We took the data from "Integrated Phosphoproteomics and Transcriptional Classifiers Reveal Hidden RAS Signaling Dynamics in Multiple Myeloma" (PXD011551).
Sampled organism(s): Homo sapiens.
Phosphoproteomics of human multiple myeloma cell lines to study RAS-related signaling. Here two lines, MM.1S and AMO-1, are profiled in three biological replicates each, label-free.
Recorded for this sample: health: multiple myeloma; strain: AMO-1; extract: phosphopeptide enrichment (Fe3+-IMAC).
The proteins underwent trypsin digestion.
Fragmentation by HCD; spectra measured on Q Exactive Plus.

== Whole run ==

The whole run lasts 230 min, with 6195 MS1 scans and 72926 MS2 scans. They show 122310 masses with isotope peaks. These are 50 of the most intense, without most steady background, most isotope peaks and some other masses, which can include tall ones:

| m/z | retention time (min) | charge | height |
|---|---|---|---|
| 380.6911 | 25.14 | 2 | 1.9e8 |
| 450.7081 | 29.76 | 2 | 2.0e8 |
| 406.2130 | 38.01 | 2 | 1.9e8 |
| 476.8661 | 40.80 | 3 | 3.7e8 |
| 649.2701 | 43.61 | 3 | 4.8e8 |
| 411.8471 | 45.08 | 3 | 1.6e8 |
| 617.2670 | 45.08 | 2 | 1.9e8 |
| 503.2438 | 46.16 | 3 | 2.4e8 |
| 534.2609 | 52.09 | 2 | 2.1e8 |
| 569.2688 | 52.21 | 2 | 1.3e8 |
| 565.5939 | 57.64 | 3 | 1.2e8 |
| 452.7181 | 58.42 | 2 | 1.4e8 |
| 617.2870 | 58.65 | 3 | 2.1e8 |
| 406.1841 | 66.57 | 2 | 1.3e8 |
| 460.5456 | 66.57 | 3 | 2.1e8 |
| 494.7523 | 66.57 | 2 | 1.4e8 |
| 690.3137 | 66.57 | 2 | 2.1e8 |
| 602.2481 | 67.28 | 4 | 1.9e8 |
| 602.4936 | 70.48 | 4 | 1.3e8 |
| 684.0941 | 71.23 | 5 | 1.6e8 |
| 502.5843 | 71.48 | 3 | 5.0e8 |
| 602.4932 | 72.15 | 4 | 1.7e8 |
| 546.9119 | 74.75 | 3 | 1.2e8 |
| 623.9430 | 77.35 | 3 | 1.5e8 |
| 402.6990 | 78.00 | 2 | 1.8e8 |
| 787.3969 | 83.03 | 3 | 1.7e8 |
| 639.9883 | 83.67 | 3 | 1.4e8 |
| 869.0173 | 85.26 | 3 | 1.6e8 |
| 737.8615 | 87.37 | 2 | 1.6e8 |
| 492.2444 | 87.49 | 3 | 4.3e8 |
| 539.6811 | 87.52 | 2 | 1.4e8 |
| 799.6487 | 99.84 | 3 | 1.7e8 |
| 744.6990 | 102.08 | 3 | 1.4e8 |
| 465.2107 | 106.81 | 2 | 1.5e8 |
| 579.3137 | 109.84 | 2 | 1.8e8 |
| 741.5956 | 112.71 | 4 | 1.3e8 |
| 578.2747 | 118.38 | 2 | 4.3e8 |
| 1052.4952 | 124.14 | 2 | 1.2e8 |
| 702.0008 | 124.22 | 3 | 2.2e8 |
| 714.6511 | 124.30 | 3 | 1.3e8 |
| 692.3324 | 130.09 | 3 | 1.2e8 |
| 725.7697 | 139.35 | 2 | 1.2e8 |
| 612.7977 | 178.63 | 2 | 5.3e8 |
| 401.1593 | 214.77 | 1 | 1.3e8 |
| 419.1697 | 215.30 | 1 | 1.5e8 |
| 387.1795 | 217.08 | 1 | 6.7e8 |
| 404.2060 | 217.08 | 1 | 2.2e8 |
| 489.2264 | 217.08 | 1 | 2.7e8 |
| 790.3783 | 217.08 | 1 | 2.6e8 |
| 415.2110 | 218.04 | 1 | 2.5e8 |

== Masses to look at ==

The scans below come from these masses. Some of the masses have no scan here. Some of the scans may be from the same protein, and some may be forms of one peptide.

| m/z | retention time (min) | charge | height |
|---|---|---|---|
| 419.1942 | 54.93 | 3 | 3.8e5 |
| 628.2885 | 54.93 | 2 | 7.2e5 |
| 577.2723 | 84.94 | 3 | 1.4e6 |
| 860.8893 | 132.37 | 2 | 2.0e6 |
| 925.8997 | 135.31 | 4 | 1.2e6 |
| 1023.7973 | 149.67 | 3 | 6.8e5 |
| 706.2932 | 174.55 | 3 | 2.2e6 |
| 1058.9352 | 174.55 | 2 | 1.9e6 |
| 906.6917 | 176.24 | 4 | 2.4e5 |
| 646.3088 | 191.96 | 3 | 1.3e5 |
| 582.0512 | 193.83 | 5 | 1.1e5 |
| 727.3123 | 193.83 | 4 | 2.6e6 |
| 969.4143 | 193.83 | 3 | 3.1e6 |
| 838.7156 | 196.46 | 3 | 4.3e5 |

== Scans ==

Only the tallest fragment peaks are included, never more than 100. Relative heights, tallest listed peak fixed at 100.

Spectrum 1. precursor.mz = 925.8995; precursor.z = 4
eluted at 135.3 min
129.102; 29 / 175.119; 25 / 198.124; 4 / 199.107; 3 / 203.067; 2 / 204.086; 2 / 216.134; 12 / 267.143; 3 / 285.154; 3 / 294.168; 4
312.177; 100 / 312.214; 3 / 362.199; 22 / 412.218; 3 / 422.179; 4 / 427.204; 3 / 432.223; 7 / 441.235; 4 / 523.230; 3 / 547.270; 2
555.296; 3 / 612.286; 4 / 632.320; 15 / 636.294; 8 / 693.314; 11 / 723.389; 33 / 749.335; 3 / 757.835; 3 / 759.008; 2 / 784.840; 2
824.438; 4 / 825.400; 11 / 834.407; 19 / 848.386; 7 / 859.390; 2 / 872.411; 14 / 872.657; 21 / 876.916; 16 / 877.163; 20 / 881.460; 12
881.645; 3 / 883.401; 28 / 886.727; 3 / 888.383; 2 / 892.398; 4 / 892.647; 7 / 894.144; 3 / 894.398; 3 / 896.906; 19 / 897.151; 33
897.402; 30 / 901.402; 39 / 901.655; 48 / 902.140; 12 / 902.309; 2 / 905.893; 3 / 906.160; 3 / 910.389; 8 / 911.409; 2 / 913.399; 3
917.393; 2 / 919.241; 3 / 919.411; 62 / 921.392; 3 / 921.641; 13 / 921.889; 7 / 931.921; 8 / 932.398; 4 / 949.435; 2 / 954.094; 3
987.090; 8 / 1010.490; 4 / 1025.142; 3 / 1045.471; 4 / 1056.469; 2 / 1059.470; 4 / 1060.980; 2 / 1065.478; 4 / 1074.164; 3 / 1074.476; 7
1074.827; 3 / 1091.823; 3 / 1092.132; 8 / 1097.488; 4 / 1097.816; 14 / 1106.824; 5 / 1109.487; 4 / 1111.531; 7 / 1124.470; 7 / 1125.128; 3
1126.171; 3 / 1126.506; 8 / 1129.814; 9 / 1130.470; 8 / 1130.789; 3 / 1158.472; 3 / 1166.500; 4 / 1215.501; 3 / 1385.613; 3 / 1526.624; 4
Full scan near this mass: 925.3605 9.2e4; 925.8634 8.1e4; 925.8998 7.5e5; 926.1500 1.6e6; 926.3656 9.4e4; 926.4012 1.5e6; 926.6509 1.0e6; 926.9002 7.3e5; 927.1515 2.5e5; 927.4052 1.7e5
Top candidate: KSS[Phospho]FNVSDVARPEAAGS[Phospho]PPEEGGC[Carbamidomethyl]TEGTPAKDHR
Confidence in the match: 0.65
Next best: KSSFNVS[Phospho]DVARPEAAGS[Phospho]PPEEGGC[Carbamidomethyl]TEGTPAKDHR [0.25]
Protein: Rho GTPase-activating protein 45 (ARHGAP45, Q92619)
Explained peaks, taking the likeliest candidate: y1 (175.119), y2 (312.177), y3 (427.204), y4 (555.296), y6 (723.389), y6++ (362.199), y7 (824.438), y8 (881.460), y8++ (441.235), y9 (1010.490), y13 (1385.613), y13++ (693.314), y14++ (757.835), y17++ (919.411), y31+++ (1106.824), b2 (216.134), b11++ (636.294), b13++ (749.335), b17++ (932.398), b21++ (1158.472), b23++ (1215.501), b31+++ (1092.132), b32+++ (1130.470), y2-H2O (294.168), y10-H2O++ (547.270), b2-H2O (198.124), b2-NH3 (199.107), b3-H3PO4 (285.154), b4-H3PO4 (432.223), b17-H3PO4++ (883.401), b18-H3PO4++ (931.921), b21-H3PO4++ (1109.487), b23-H3PO4++ (1166.500), parent-H3PO4++++ (901.402), parent-H2O++++ (921.392), parent-NH3++++ (921.641), internal SD (203.067), internal PAKD (412.218), parent-H3PO4++++ isotope (901.655), parent-NH3++++ isotope (921.889)

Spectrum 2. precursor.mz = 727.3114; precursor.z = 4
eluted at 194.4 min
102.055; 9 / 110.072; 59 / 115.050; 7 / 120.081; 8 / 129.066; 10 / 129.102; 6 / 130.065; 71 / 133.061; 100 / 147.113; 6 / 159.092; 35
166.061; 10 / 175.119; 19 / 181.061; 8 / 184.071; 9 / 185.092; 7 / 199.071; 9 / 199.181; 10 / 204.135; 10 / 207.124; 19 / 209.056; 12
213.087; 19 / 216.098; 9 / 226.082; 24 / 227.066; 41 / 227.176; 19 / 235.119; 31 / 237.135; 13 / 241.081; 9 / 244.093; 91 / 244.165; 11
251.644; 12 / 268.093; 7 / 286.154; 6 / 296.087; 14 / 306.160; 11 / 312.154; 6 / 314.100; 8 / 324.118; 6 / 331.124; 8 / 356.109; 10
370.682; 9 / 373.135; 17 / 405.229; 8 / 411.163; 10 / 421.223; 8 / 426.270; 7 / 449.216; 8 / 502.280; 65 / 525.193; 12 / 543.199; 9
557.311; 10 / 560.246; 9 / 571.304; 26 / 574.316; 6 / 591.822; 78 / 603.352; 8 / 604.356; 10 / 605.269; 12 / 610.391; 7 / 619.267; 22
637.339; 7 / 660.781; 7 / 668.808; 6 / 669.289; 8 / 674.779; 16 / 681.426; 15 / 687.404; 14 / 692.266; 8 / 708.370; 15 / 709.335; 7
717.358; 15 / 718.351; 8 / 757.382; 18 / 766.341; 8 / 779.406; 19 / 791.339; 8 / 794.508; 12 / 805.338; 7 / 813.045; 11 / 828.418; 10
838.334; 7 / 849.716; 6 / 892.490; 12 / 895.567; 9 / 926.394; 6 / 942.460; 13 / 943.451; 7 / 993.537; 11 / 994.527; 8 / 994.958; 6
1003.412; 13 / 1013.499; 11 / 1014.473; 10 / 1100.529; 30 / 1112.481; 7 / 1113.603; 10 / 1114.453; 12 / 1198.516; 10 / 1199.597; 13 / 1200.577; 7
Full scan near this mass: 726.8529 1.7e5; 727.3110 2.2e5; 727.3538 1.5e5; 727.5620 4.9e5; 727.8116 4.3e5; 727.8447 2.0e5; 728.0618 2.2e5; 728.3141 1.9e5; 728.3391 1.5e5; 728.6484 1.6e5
Top candidate: DQEPDVHYDFEPHVSANAWS[Phospho]PVMR
Confidence in the match: 0.99
Protein: Rho GTPase-activating protein 45 (ARHGAP45, Q92619)
Explained peaks: y1 (175.119), y2 (306.160), y3 (405.229), y4 (502.280), y4++ (251.644), y7 (926.394), y10 (1198.516), y13++ (766.341), b2 (244.093), b3 (373.135), b13++ (805.338), y5-H3PO4 (571.304), y5-H3PO4++ (286.154), y6-H3PO4 (757.382), y6-NH3 (838.334), y7-H3PO4 (828.418), y8-H3PO4 (942.460), y9-H3PO4 (1013.499), y10-H3PO4 (1100.529), y11-H3PO4 (1199.597), y13-H3PO4++ (717.358), b2-H2O (226.082), b2-NH3 (227.066), b3-NH3 (356.109), a2 (216.098), internal PDV (312.154), internal PHVS (421.223), internal PDVH (449.216), immonium E (102.055), immonium H (110.072), immonium F (120.081), immonium W (159.092)

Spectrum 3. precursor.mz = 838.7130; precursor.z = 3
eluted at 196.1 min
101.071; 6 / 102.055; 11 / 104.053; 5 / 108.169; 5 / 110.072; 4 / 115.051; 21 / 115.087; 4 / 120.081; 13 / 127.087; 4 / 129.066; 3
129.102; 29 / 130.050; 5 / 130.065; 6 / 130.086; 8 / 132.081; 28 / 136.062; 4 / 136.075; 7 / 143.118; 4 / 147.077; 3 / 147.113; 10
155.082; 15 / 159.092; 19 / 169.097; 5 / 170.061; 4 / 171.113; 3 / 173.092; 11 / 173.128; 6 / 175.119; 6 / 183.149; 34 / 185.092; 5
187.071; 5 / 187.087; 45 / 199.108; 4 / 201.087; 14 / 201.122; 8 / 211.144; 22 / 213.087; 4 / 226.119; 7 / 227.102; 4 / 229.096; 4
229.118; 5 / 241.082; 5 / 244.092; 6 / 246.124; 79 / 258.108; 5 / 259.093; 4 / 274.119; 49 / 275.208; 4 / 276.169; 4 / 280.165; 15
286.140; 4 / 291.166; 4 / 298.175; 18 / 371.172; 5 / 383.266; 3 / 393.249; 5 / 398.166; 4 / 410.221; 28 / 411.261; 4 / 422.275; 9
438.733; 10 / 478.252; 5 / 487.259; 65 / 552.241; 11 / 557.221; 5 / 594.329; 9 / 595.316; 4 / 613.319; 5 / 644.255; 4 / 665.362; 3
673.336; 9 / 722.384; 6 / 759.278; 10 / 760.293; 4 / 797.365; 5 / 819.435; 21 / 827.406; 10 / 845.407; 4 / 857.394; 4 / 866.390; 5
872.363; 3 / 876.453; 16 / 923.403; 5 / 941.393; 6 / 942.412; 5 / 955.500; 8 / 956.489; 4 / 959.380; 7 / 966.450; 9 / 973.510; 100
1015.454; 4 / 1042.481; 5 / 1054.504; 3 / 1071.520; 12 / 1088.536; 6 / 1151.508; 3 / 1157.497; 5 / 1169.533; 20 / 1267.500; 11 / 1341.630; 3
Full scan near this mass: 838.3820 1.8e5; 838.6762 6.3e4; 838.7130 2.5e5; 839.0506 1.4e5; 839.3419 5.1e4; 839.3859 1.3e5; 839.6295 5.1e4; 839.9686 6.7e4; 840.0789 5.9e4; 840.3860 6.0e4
Top candidate: SWPLSIS[Phospho]DSDSGLDPGPGAGDFKK at M+1
Confidence in the match: 0.50
Next best: SWPLSISDS[Phospho]DSGLDPGPGAGDFKK at M+1 [0.25]; SWPLS[Phospho]ISDSDSGLDPGPGAGDFKK at M+1 [0.15]; SWPLSISDSDS[Phospho]GLDPGPGAGDFKK at M+1 [0.05]
Protein: Rho GTPase-activating protein 45 (ARHGAP45, Q92619)
Explained peaks, taking the likeliest candidate: y1 (147.113), y2 (275.208), y3 (422.275), y5 (594.329), y6 (665.362), y7 (722.384), y8 (819.435), y8++ (410.221), y9 (876.453), y9++ (438.733), y10 (973.510), y10++ (487.259), y11 (1088.536), y14++ (673.336), b2 (274.119), b3 (371.172), y1-H2O (129.102), y1-NH3 (130.086), y10-H2O (955.500), y10-NH3 (956.489), y10-H2O++ (478.252), y11-NH3 (1071.520), y18-H3PO4++ (866.390), y20-H3PO4++ (966.450), a2 (246.124), internal GA-CO (101.071), internal PG-CO (127.087), internal GA (129.066), internal GL-CO (143.118), internal PG (155.082), internal GL (171.113), internal LS-CO (173.128), internal PL-CO (183.149), internal DP-CO (185.092), internal LS (201.122), internal PL (211.144), internal DP (213.087), internal PGA (226.119), internal LD (229.118), internal AGD (244.092), internal FK (276.169), internal PLS-H2O (280.165), internal GLD (286.140), internal PLS (298.175), internal PGAGD (398.166), internal PLSI (411.261), immonium F (120.081), immonium W (159.092)

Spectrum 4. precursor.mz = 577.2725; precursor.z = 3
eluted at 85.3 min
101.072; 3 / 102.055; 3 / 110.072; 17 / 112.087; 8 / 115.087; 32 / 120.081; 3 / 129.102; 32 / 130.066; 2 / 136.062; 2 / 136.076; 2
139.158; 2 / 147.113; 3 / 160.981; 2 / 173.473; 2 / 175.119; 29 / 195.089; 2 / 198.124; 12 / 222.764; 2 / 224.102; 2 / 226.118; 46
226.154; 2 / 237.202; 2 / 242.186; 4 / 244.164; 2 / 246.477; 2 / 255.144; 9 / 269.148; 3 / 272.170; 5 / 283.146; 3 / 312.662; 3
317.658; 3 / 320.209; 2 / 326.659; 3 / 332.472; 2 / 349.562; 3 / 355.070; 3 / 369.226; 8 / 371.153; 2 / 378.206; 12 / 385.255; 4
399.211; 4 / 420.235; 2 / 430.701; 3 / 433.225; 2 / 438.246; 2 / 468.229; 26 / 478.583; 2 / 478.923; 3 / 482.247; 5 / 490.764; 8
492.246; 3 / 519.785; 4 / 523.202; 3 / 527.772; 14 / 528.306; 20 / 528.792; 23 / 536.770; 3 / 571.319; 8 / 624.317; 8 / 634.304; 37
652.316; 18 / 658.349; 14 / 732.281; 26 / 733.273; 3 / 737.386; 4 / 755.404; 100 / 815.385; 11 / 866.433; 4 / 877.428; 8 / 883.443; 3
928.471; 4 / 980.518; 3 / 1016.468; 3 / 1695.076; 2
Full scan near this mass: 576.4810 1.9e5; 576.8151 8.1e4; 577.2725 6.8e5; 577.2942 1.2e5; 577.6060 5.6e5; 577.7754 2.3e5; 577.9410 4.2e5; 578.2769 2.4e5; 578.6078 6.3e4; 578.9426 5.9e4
Top candidate: NRAGS[Phospho]PSPQPSGELPR
Confidence in the match: 0.98
Protein: Rho GTPase-activating protein 45 (ARHGAP45, Q92619)
Explained peaks: y1 (175.119), y2 (272.170), y3 (385.255), y5 (571.319), y6 (658.349), y7 (755.404), y7++ (378.206), y9 (980.518), y9++ (490.764), b4 (399.211), y2-NH3 (255.144), y7-H2O (737.386), y8-NH3 (866.433), y8-H2O++ (433.225), y9-NH3++ (482.247), b5-H3PO4 (468.229), b6-H3PO4++ (283.146), b7-H3PO4 (652.316), b7-H2O (732.281), b7-NH3 (733.273), b7-H3PO4++ (326.659), b9-H3PO4 (877.428), internal PQ-CO (198.124), internal PQ (226.118), immonium Q (101.072), immonium E (102.055), immonium R-NH3 (112.087)

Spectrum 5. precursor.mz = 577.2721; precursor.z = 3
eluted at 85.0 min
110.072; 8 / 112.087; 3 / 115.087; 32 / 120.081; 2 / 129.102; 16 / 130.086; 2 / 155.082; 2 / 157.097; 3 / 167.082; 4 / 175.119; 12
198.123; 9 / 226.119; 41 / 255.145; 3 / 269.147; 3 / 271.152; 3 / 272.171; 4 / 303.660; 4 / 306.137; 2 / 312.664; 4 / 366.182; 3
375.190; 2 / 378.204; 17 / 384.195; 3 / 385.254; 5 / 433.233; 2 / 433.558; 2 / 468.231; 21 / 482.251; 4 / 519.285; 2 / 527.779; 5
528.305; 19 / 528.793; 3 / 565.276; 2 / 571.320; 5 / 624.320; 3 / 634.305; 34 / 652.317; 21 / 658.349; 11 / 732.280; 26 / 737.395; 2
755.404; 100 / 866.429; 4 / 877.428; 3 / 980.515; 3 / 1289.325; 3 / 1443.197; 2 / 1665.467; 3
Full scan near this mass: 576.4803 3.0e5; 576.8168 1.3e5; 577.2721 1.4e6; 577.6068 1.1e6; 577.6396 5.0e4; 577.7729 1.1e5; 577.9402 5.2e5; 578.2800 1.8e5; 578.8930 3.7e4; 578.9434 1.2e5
The same precursor as scan 4 and at about the same time. The peaks in common include that scan's y1, y2, y3, y5, y6, y7, y7++ and y9.
Top candidate: NRAGS[Phospho]PSPQPSGELPR
Confidence in the match: 0.95
Protein: Rho GTPase-activating protein 45 (ARHGAP45, Q92619)
Explained peaks: y1 (175.119), y2 (272.171), y3 (385.254), y5 (571.320), y6 (658.349), y7 (755.404), y7++ (378.204), y9 (980.515), b2 (271.152), y2-NH3 (255.145), y7-H2O (737.395), y8-NH3 (866.429), y8-H2O++ (433.233), y9-NH3++ (482.251), b5-H3PO4 (468.231), b7-H3PO4 (652.317), b7-H2O (732.280), b8-H3PO4++ (375.190), b9-H3PO4 (877.428), internal PQ-CO (198.123), internal PQ (226.119), immonium R-NH3 (112.087)

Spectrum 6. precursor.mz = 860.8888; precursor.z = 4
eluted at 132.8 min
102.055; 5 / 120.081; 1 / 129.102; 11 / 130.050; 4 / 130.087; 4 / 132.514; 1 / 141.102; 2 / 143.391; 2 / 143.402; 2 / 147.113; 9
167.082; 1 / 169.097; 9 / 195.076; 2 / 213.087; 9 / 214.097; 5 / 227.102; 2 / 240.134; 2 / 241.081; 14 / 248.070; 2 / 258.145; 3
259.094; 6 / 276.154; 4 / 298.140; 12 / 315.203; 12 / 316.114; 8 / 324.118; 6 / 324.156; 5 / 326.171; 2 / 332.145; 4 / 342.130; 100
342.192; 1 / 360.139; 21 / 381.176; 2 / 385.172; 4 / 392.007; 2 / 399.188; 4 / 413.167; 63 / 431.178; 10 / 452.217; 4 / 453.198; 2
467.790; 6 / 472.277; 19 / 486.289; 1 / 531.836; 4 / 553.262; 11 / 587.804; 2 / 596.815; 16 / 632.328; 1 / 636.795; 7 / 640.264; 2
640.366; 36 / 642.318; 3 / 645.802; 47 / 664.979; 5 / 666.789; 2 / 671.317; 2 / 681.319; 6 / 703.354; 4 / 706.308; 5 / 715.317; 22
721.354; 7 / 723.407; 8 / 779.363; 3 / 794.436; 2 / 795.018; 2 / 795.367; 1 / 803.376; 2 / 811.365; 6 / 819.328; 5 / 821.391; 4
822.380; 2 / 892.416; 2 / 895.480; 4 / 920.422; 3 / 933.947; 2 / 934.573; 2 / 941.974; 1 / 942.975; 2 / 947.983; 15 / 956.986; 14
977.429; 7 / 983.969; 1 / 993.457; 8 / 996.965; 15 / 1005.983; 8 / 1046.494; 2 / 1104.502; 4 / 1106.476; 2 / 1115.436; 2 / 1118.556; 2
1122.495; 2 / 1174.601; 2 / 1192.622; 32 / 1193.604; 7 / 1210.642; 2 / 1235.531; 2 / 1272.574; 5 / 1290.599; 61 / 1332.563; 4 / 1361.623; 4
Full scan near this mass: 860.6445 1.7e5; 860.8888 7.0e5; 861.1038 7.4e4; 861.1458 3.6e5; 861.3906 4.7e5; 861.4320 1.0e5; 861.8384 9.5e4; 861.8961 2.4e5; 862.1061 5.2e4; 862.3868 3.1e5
Top candidate: ARKSSFNVS[Phospho]DVARPEAAGSPPEEGGC[Carbamidomethyl]TEGTPAK at M+1
Confidence in the match: 0.40
Next best: ARKS[Phospho]SFNVSDVARPEAAGSPPEEGGC[Carbamidomethyl]TEGTPAK at M+1 [0.25]; ARKSS[Phospho]FNVSDVARPEAAGSPPEEGGC[Carbamidomethyl]TEGTPAK at M+1 [0.20]; ARKSSFNVSDVARPEAAGS[Phospho]PPEEGGC[Carbamidomethyl]TEGTPAK at M+1 [0.05]
Protein: Rho GTPase-activating protein 45 (ARHGAP45, Q92619)
Explained peaks, taking the likeliest candidate: y1 (147.113), y3 (315.203), y7 (703.354), y9 (920.422), y10 (977.429), y11 (1106.476), y12 (1235.531), y13 (1332.563), y13++ (666.789), y14++ (715.317), y24+++ (795.018), b17++ (933.947), b19++ (1005.983), y1-H2O (129.102), y1-NH3 (130.087), y14-H2O++ (706.308), b19-H3PO4++ (956.986), b19-H2O++ (996.965), b22-H3PO4++ (1118.556), immonium E (102.055), immonium F (120.081)

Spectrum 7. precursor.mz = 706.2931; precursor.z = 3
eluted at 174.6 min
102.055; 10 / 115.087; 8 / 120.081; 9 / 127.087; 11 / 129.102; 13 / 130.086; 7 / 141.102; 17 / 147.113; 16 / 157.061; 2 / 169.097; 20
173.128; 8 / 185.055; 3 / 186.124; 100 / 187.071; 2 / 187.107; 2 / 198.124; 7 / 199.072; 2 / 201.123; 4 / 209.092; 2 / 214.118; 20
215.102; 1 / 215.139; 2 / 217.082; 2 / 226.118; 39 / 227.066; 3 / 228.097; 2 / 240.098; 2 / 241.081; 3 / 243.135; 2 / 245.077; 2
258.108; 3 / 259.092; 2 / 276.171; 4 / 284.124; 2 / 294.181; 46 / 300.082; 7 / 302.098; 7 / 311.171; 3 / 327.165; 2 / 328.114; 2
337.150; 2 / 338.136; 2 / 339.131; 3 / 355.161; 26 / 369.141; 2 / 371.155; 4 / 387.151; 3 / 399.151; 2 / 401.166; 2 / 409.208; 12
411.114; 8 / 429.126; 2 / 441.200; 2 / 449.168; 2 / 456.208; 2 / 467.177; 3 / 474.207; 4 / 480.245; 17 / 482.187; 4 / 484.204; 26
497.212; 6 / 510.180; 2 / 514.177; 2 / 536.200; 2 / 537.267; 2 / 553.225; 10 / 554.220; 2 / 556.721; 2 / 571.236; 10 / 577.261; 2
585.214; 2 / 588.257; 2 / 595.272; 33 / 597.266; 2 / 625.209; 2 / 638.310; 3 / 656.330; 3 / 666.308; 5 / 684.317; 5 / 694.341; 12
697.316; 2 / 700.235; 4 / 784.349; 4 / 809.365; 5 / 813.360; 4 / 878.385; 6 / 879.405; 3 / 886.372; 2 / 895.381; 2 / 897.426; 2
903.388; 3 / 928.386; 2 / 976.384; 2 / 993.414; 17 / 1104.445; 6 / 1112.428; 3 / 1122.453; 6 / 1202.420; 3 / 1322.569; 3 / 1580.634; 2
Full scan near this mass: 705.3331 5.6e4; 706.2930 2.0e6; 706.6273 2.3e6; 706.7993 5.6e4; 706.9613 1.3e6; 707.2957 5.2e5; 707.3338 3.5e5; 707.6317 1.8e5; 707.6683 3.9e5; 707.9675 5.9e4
Top candidate: NVPQEESLEDS[Phospho]DVDADFK
Confidence in the match: 0.99
Protein: Importin subunit alpha-4 (KPNA3, O00505)
Explained peaks: y1 (147.113), y2 (294.181), y3 (409.208), y4 (480.245), y5 (595.272), y6 (694.341), y7 (809.365), b2 (214.118), b3 (311.171), b6 (697.316), b7 (784.349), b8 (897.426), y1-H2O (129.102), y1-NH3 (130.086), y2-H2O (276.171), y5-H2O (577.261), y8-H3PO4 (878.385), y9-H3PO4 (993.414), y9-H3PO4++ (497.212), y10-H3PO4 (1122.453), y10-H2O (1202.420), y12-H3PO4 (1322.569), y16-H3PO4++ (903.388), a2 (186.124), internal SL-CO (173.128), internal DA (187.071), internal DV-CO (187.107), internal PQ-CO (198.124), internal ES-H2O (199.072), internal SL (201.123), internal DV (215.102), internal LE-CO (215.139), internal ES (217.082), internal PQ (226.118), internal ED-H2O (227.066), internal QE-H2O (240.098), internal EE-H2O (241.081), internal LE (243.135), internal ED (245.077), internal QE (258.108), internal EE (259.092), internal DAD (302.098), internal PQE-H2O (337.150), internal PQE (355.161), internal QEE-H2O (369.141), internal QEE (387.151), internal DVDA (401.166), internal DADF (449.168), internal PQEE (484.204), internal PQEES (571.236), internal PQEESL (684.317), immonium E (102.055), immonium F (120.081)

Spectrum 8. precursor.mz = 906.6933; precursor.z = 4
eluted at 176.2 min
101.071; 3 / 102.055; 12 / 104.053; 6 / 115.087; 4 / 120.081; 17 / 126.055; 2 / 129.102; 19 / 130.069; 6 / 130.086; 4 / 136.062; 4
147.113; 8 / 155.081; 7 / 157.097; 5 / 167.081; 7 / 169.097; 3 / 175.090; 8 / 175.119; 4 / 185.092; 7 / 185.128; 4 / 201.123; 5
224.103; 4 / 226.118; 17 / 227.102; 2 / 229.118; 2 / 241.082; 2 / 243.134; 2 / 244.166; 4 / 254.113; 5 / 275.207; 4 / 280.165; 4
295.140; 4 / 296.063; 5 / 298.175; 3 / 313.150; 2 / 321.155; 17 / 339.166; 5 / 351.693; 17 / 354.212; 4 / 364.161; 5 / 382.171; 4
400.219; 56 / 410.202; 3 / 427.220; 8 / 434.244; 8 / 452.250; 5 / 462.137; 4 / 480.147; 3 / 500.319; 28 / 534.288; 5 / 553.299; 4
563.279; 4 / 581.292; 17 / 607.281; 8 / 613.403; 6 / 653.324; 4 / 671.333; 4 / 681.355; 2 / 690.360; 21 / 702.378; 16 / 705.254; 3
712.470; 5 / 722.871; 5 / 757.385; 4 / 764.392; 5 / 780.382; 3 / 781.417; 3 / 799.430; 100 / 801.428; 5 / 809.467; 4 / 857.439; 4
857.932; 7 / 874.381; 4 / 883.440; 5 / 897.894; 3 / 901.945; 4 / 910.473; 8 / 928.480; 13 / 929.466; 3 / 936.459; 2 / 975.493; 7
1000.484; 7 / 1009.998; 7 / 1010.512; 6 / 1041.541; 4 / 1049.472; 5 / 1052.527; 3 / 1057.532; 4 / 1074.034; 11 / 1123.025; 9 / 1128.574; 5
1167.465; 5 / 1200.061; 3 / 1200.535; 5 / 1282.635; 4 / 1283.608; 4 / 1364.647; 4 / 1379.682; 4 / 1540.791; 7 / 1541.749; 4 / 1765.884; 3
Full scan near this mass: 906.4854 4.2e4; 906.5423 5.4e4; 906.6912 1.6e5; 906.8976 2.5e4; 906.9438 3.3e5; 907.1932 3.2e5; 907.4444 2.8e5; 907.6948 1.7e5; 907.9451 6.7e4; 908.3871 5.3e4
Top candidate: AGS[Phospho]PSPQPSGELPRKDGADAVFPGPSLEPPAGSSGVK
Confidence in the match: 0.75
Next best: AGSPS[Phospho]PQPSGELPRKDGADAVFPGPSLEPPAGSSGVK [0.10]
Protein: Rho GTPase-activating protein 45 (ARHGAP45, Q92619)
Explained peaks, taking the likeliest candidate: y1 (147.113), y6 (534.288), y8 (702.378), y8++ (351.693), y9 (799.430), y9++ (400.219), y10 (928.480), y11 (1041.541), y12 (1128.574), y15++ (690.360), b3 (296.063), b5 (480.147), b7 (705.254), b21++ (1049.472), b22++ (1123.025), b24++ (1200.061), y1-H2O (129.102), y1-NH3 (130.086), y9-H2O (781.417), y10-H2O (910.473), y15-H2O++ (681.355), b4-H3PO4 (295.140), b5-H3PO4 (382.171), b5-H2O (462.137), b7-H3PO4 (607.281), b18-H3PO4++ (857.932), b18-H2O++ (897.894), b21-H3PO4++ (1000.484), b22-H3PO4++ (1074.034), b26-NH3++ (1283.608), a2 (101.071), internal PG (155.081), internal GV (157.097), internal PS-H2O (167.081), internal PA (169.097), internal PS (185.092), internal SL (201.123), internal PQ (226.118), internal EP (227.102), internal EL (243.134), internal PSL-H2O (280.165), internal PSL (298.175), internal SPQ (313.150), internal PGPS (339.166), internal PSPQ (410.202), internal PSLE (427.220), internal PGPSL (452.250), internal PSGELP (581.292), immonium E (102.055), immonium F (120.081)

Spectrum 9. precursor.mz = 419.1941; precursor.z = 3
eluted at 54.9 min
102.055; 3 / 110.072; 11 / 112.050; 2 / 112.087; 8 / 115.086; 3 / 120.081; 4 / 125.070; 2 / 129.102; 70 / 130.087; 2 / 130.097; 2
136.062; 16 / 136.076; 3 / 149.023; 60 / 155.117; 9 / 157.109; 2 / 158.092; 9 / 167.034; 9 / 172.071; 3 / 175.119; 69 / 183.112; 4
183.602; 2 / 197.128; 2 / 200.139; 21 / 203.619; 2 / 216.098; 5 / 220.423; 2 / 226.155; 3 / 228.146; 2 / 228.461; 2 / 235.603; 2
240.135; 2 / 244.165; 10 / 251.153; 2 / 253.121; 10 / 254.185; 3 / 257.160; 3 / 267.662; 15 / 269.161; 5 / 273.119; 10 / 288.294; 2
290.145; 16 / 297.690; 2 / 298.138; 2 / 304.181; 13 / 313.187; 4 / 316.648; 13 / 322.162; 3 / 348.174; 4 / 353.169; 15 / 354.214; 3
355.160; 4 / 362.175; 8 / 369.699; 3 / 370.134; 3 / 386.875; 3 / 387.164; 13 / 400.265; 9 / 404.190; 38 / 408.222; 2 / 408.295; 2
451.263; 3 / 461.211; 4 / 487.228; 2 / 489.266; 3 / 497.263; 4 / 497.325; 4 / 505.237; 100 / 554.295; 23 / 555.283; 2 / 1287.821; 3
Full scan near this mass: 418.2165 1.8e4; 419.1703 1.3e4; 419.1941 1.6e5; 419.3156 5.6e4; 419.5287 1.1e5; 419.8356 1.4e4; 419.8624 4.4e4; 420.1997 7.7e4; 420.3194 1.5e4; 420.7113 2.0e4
Top candidate: AKS[Phospho]LDGVTNDR
Confidence in the match: 0.98
Protein: 7-dehydrocholesterol reductase (DHCR7, Q9UBM7)
Explained peaks: y1 (175.119), y2 (290.145), y3 (404.190), y4 (505.237), y4++ (253.121), b2 (200.139), y1-H2O (157.109), y1-NH3 (158.092), y2-NH3 (273.119), y3-NH3 (387.164), y4-H2O (487.228), y6-H2O++ (322.162), b2-NH3 (183.112), b3-H3PO4 (269.161), b6-H3PO4 (554.295), internal TN (216.098), immonium R-NH3 (112.087)

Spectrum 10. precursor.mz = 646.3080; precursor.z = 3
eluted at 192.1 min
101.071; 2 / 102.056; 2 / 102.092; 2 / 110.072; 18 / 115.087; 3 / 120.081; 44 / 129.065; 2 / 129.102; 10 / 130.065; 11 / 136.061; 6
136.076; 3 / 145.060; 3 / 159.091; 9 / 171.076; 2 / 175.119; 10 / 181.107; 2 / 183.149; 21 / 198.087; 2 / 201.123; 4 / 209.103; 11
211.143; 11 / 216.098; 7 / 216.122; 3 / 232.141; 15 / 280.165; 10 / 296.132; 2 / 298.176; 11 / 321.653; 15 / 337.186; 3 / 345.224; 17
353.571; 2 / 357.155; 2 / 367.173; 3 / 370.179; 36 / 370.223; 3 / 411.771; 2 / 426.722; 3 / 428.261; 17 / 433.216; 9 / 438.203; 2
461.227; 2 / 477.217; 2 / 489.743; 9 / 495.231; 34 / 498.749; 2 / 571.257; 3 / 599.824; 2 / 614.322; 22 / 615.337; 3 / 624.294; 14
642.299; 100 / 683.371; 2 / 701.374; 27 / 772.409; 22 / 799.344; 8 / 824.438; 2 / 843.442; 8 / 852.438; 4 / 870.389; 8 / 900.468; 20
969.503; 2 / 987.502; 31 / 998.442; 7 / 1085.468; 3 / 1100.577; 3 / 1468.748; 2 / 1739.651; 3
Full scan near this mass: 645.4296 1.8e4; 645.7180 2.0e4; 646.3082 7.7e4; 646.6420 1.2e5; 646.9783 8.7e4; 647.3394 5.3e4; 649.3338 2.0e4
Top candidate: HASAAGFPLSGAASWT[Phospho]LGR
Confidence in the match: 0.85
Next best: HASAAGFPLSGAAS[Phospho]WTLGR [0.10]
Protein: Rho GTPase-activating protein 45 (ARHGAP45, Q92619)
Explained peaks, taking the likeliest candidate: y1 (175.119), y2 (232.141), y3 (345.224), y6 (799.344), y7 (870.389), y9 (998.442), y10 (1085.468), b2 (209.103), b3 (296.132), b4 (367.173), b6 (495.231), b7 (642.299), b7++ (321.653), b8++ (370.179), b9 (852.438), b9++ (426.722), b11++ (498.749), y4-H3PO4 (428.261), y6-H3PO4 (701.374), y7-H3PO4 (772.409), y8-H3PO4 (843.442), y9-H3PO4 (900.468), y10-H3PO4 (987.502), y11-H3PO4 (1100.577), b6-H2O (477.217), b7-H2O (624.294), b10-H2O++ (461.227), b11-H2O++ (489.743), a2 (181.107), a9 (824.438), internal AG-CO (101.071), internal AG (129.065), internal SG (145.060), internal PL-CO (183.149), internal SGA-H2O (198.087), internal LS (201.123), internal PL (211.143), internal SGA (216.098), internal PLS-H2O (280.165), internal PLS (298.176), immonium H (110.072), immonium F (120.081), immonium W (159.091)

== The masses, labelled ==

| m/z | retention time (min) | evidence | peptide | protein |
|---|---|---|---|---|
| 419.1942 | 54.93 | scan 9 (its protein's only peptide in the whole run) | AKS[Phospho]LDGVTNDR | DHCR7 (rests on one peptide) |
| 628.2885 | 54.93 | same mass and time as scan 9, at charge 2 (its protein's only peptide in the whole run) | AKS[Phospho]LDGVTNDR | DHCR7 (rests on one peptide) |
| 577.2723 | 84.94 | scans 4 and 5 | NRAGS[Phospho]PSPQPSGELPR | ARHGAP45 |
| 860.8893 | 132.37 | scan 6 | ARKSSFNVS[Phospho]DVARPEAAGSPPEEGGC[Carbamidomethyl]TEGTPAK at M+1 (site uncertain) | ARHGAP45 |
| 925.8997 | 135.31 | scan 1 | KSS[Phospho]FNVSDVARPEAAGS[Phospho]PPEEGGC[Carbamidomethyl]TEGTPAKDHR (site uncertain) | ARHGAP45 |
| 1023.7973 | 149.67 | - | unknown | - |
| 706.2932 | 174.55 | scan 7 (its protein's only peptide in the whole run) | NVPQEESLEDS[Phospho]DVDADFK | KPNA3 (rests on one peptide) |
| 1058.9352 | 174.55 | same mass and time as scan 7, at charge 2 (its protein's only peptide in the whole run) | NVPQEESLEDS[Phospho]DVDADFK | KPNA3 (rests on one peptide) |
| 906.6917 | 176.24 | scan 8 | AGS[Phospho]PSPQPSGELPRKDGADAVFPGPSLEPPAGSSGVK (site uncertain) | ARHGAP45 |
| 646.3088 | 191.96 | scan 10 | HASAAGFPLSGAASWT[Phospho]LGR (site uncertain) | ARHGAP45 |
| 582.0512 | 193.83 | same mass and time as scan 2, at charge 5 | DQEPDVHYDFEPHVSANAWS[Phospho]PVMR | ARHGAP45 |
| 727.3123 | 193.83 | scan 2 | DQEPDVHYDFEPHVSANAWS[Phospho]PVMR | ARHGAP45 |
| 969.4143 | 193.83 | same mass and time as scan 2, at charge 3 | DQEPDVHYDFEPHVSANAWS[Phospho]PVMR | ARHGAP45 |
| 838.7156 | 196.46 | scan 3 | SWPLSIS[Phospho]DSDSGLDPGPGAGDFKK at M+1 (site uncertain) | ARHGAP45 |

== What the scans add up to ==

- Scans 1, 2, 3, 4, 5, 6, 8 and 10: 7 peptides of Rho GTPase-activating protein 45 (ARHGAP45, Q92619). These scans cover residues 19-57, 71-89, 550-609 and 619-642 of its 1136 residues.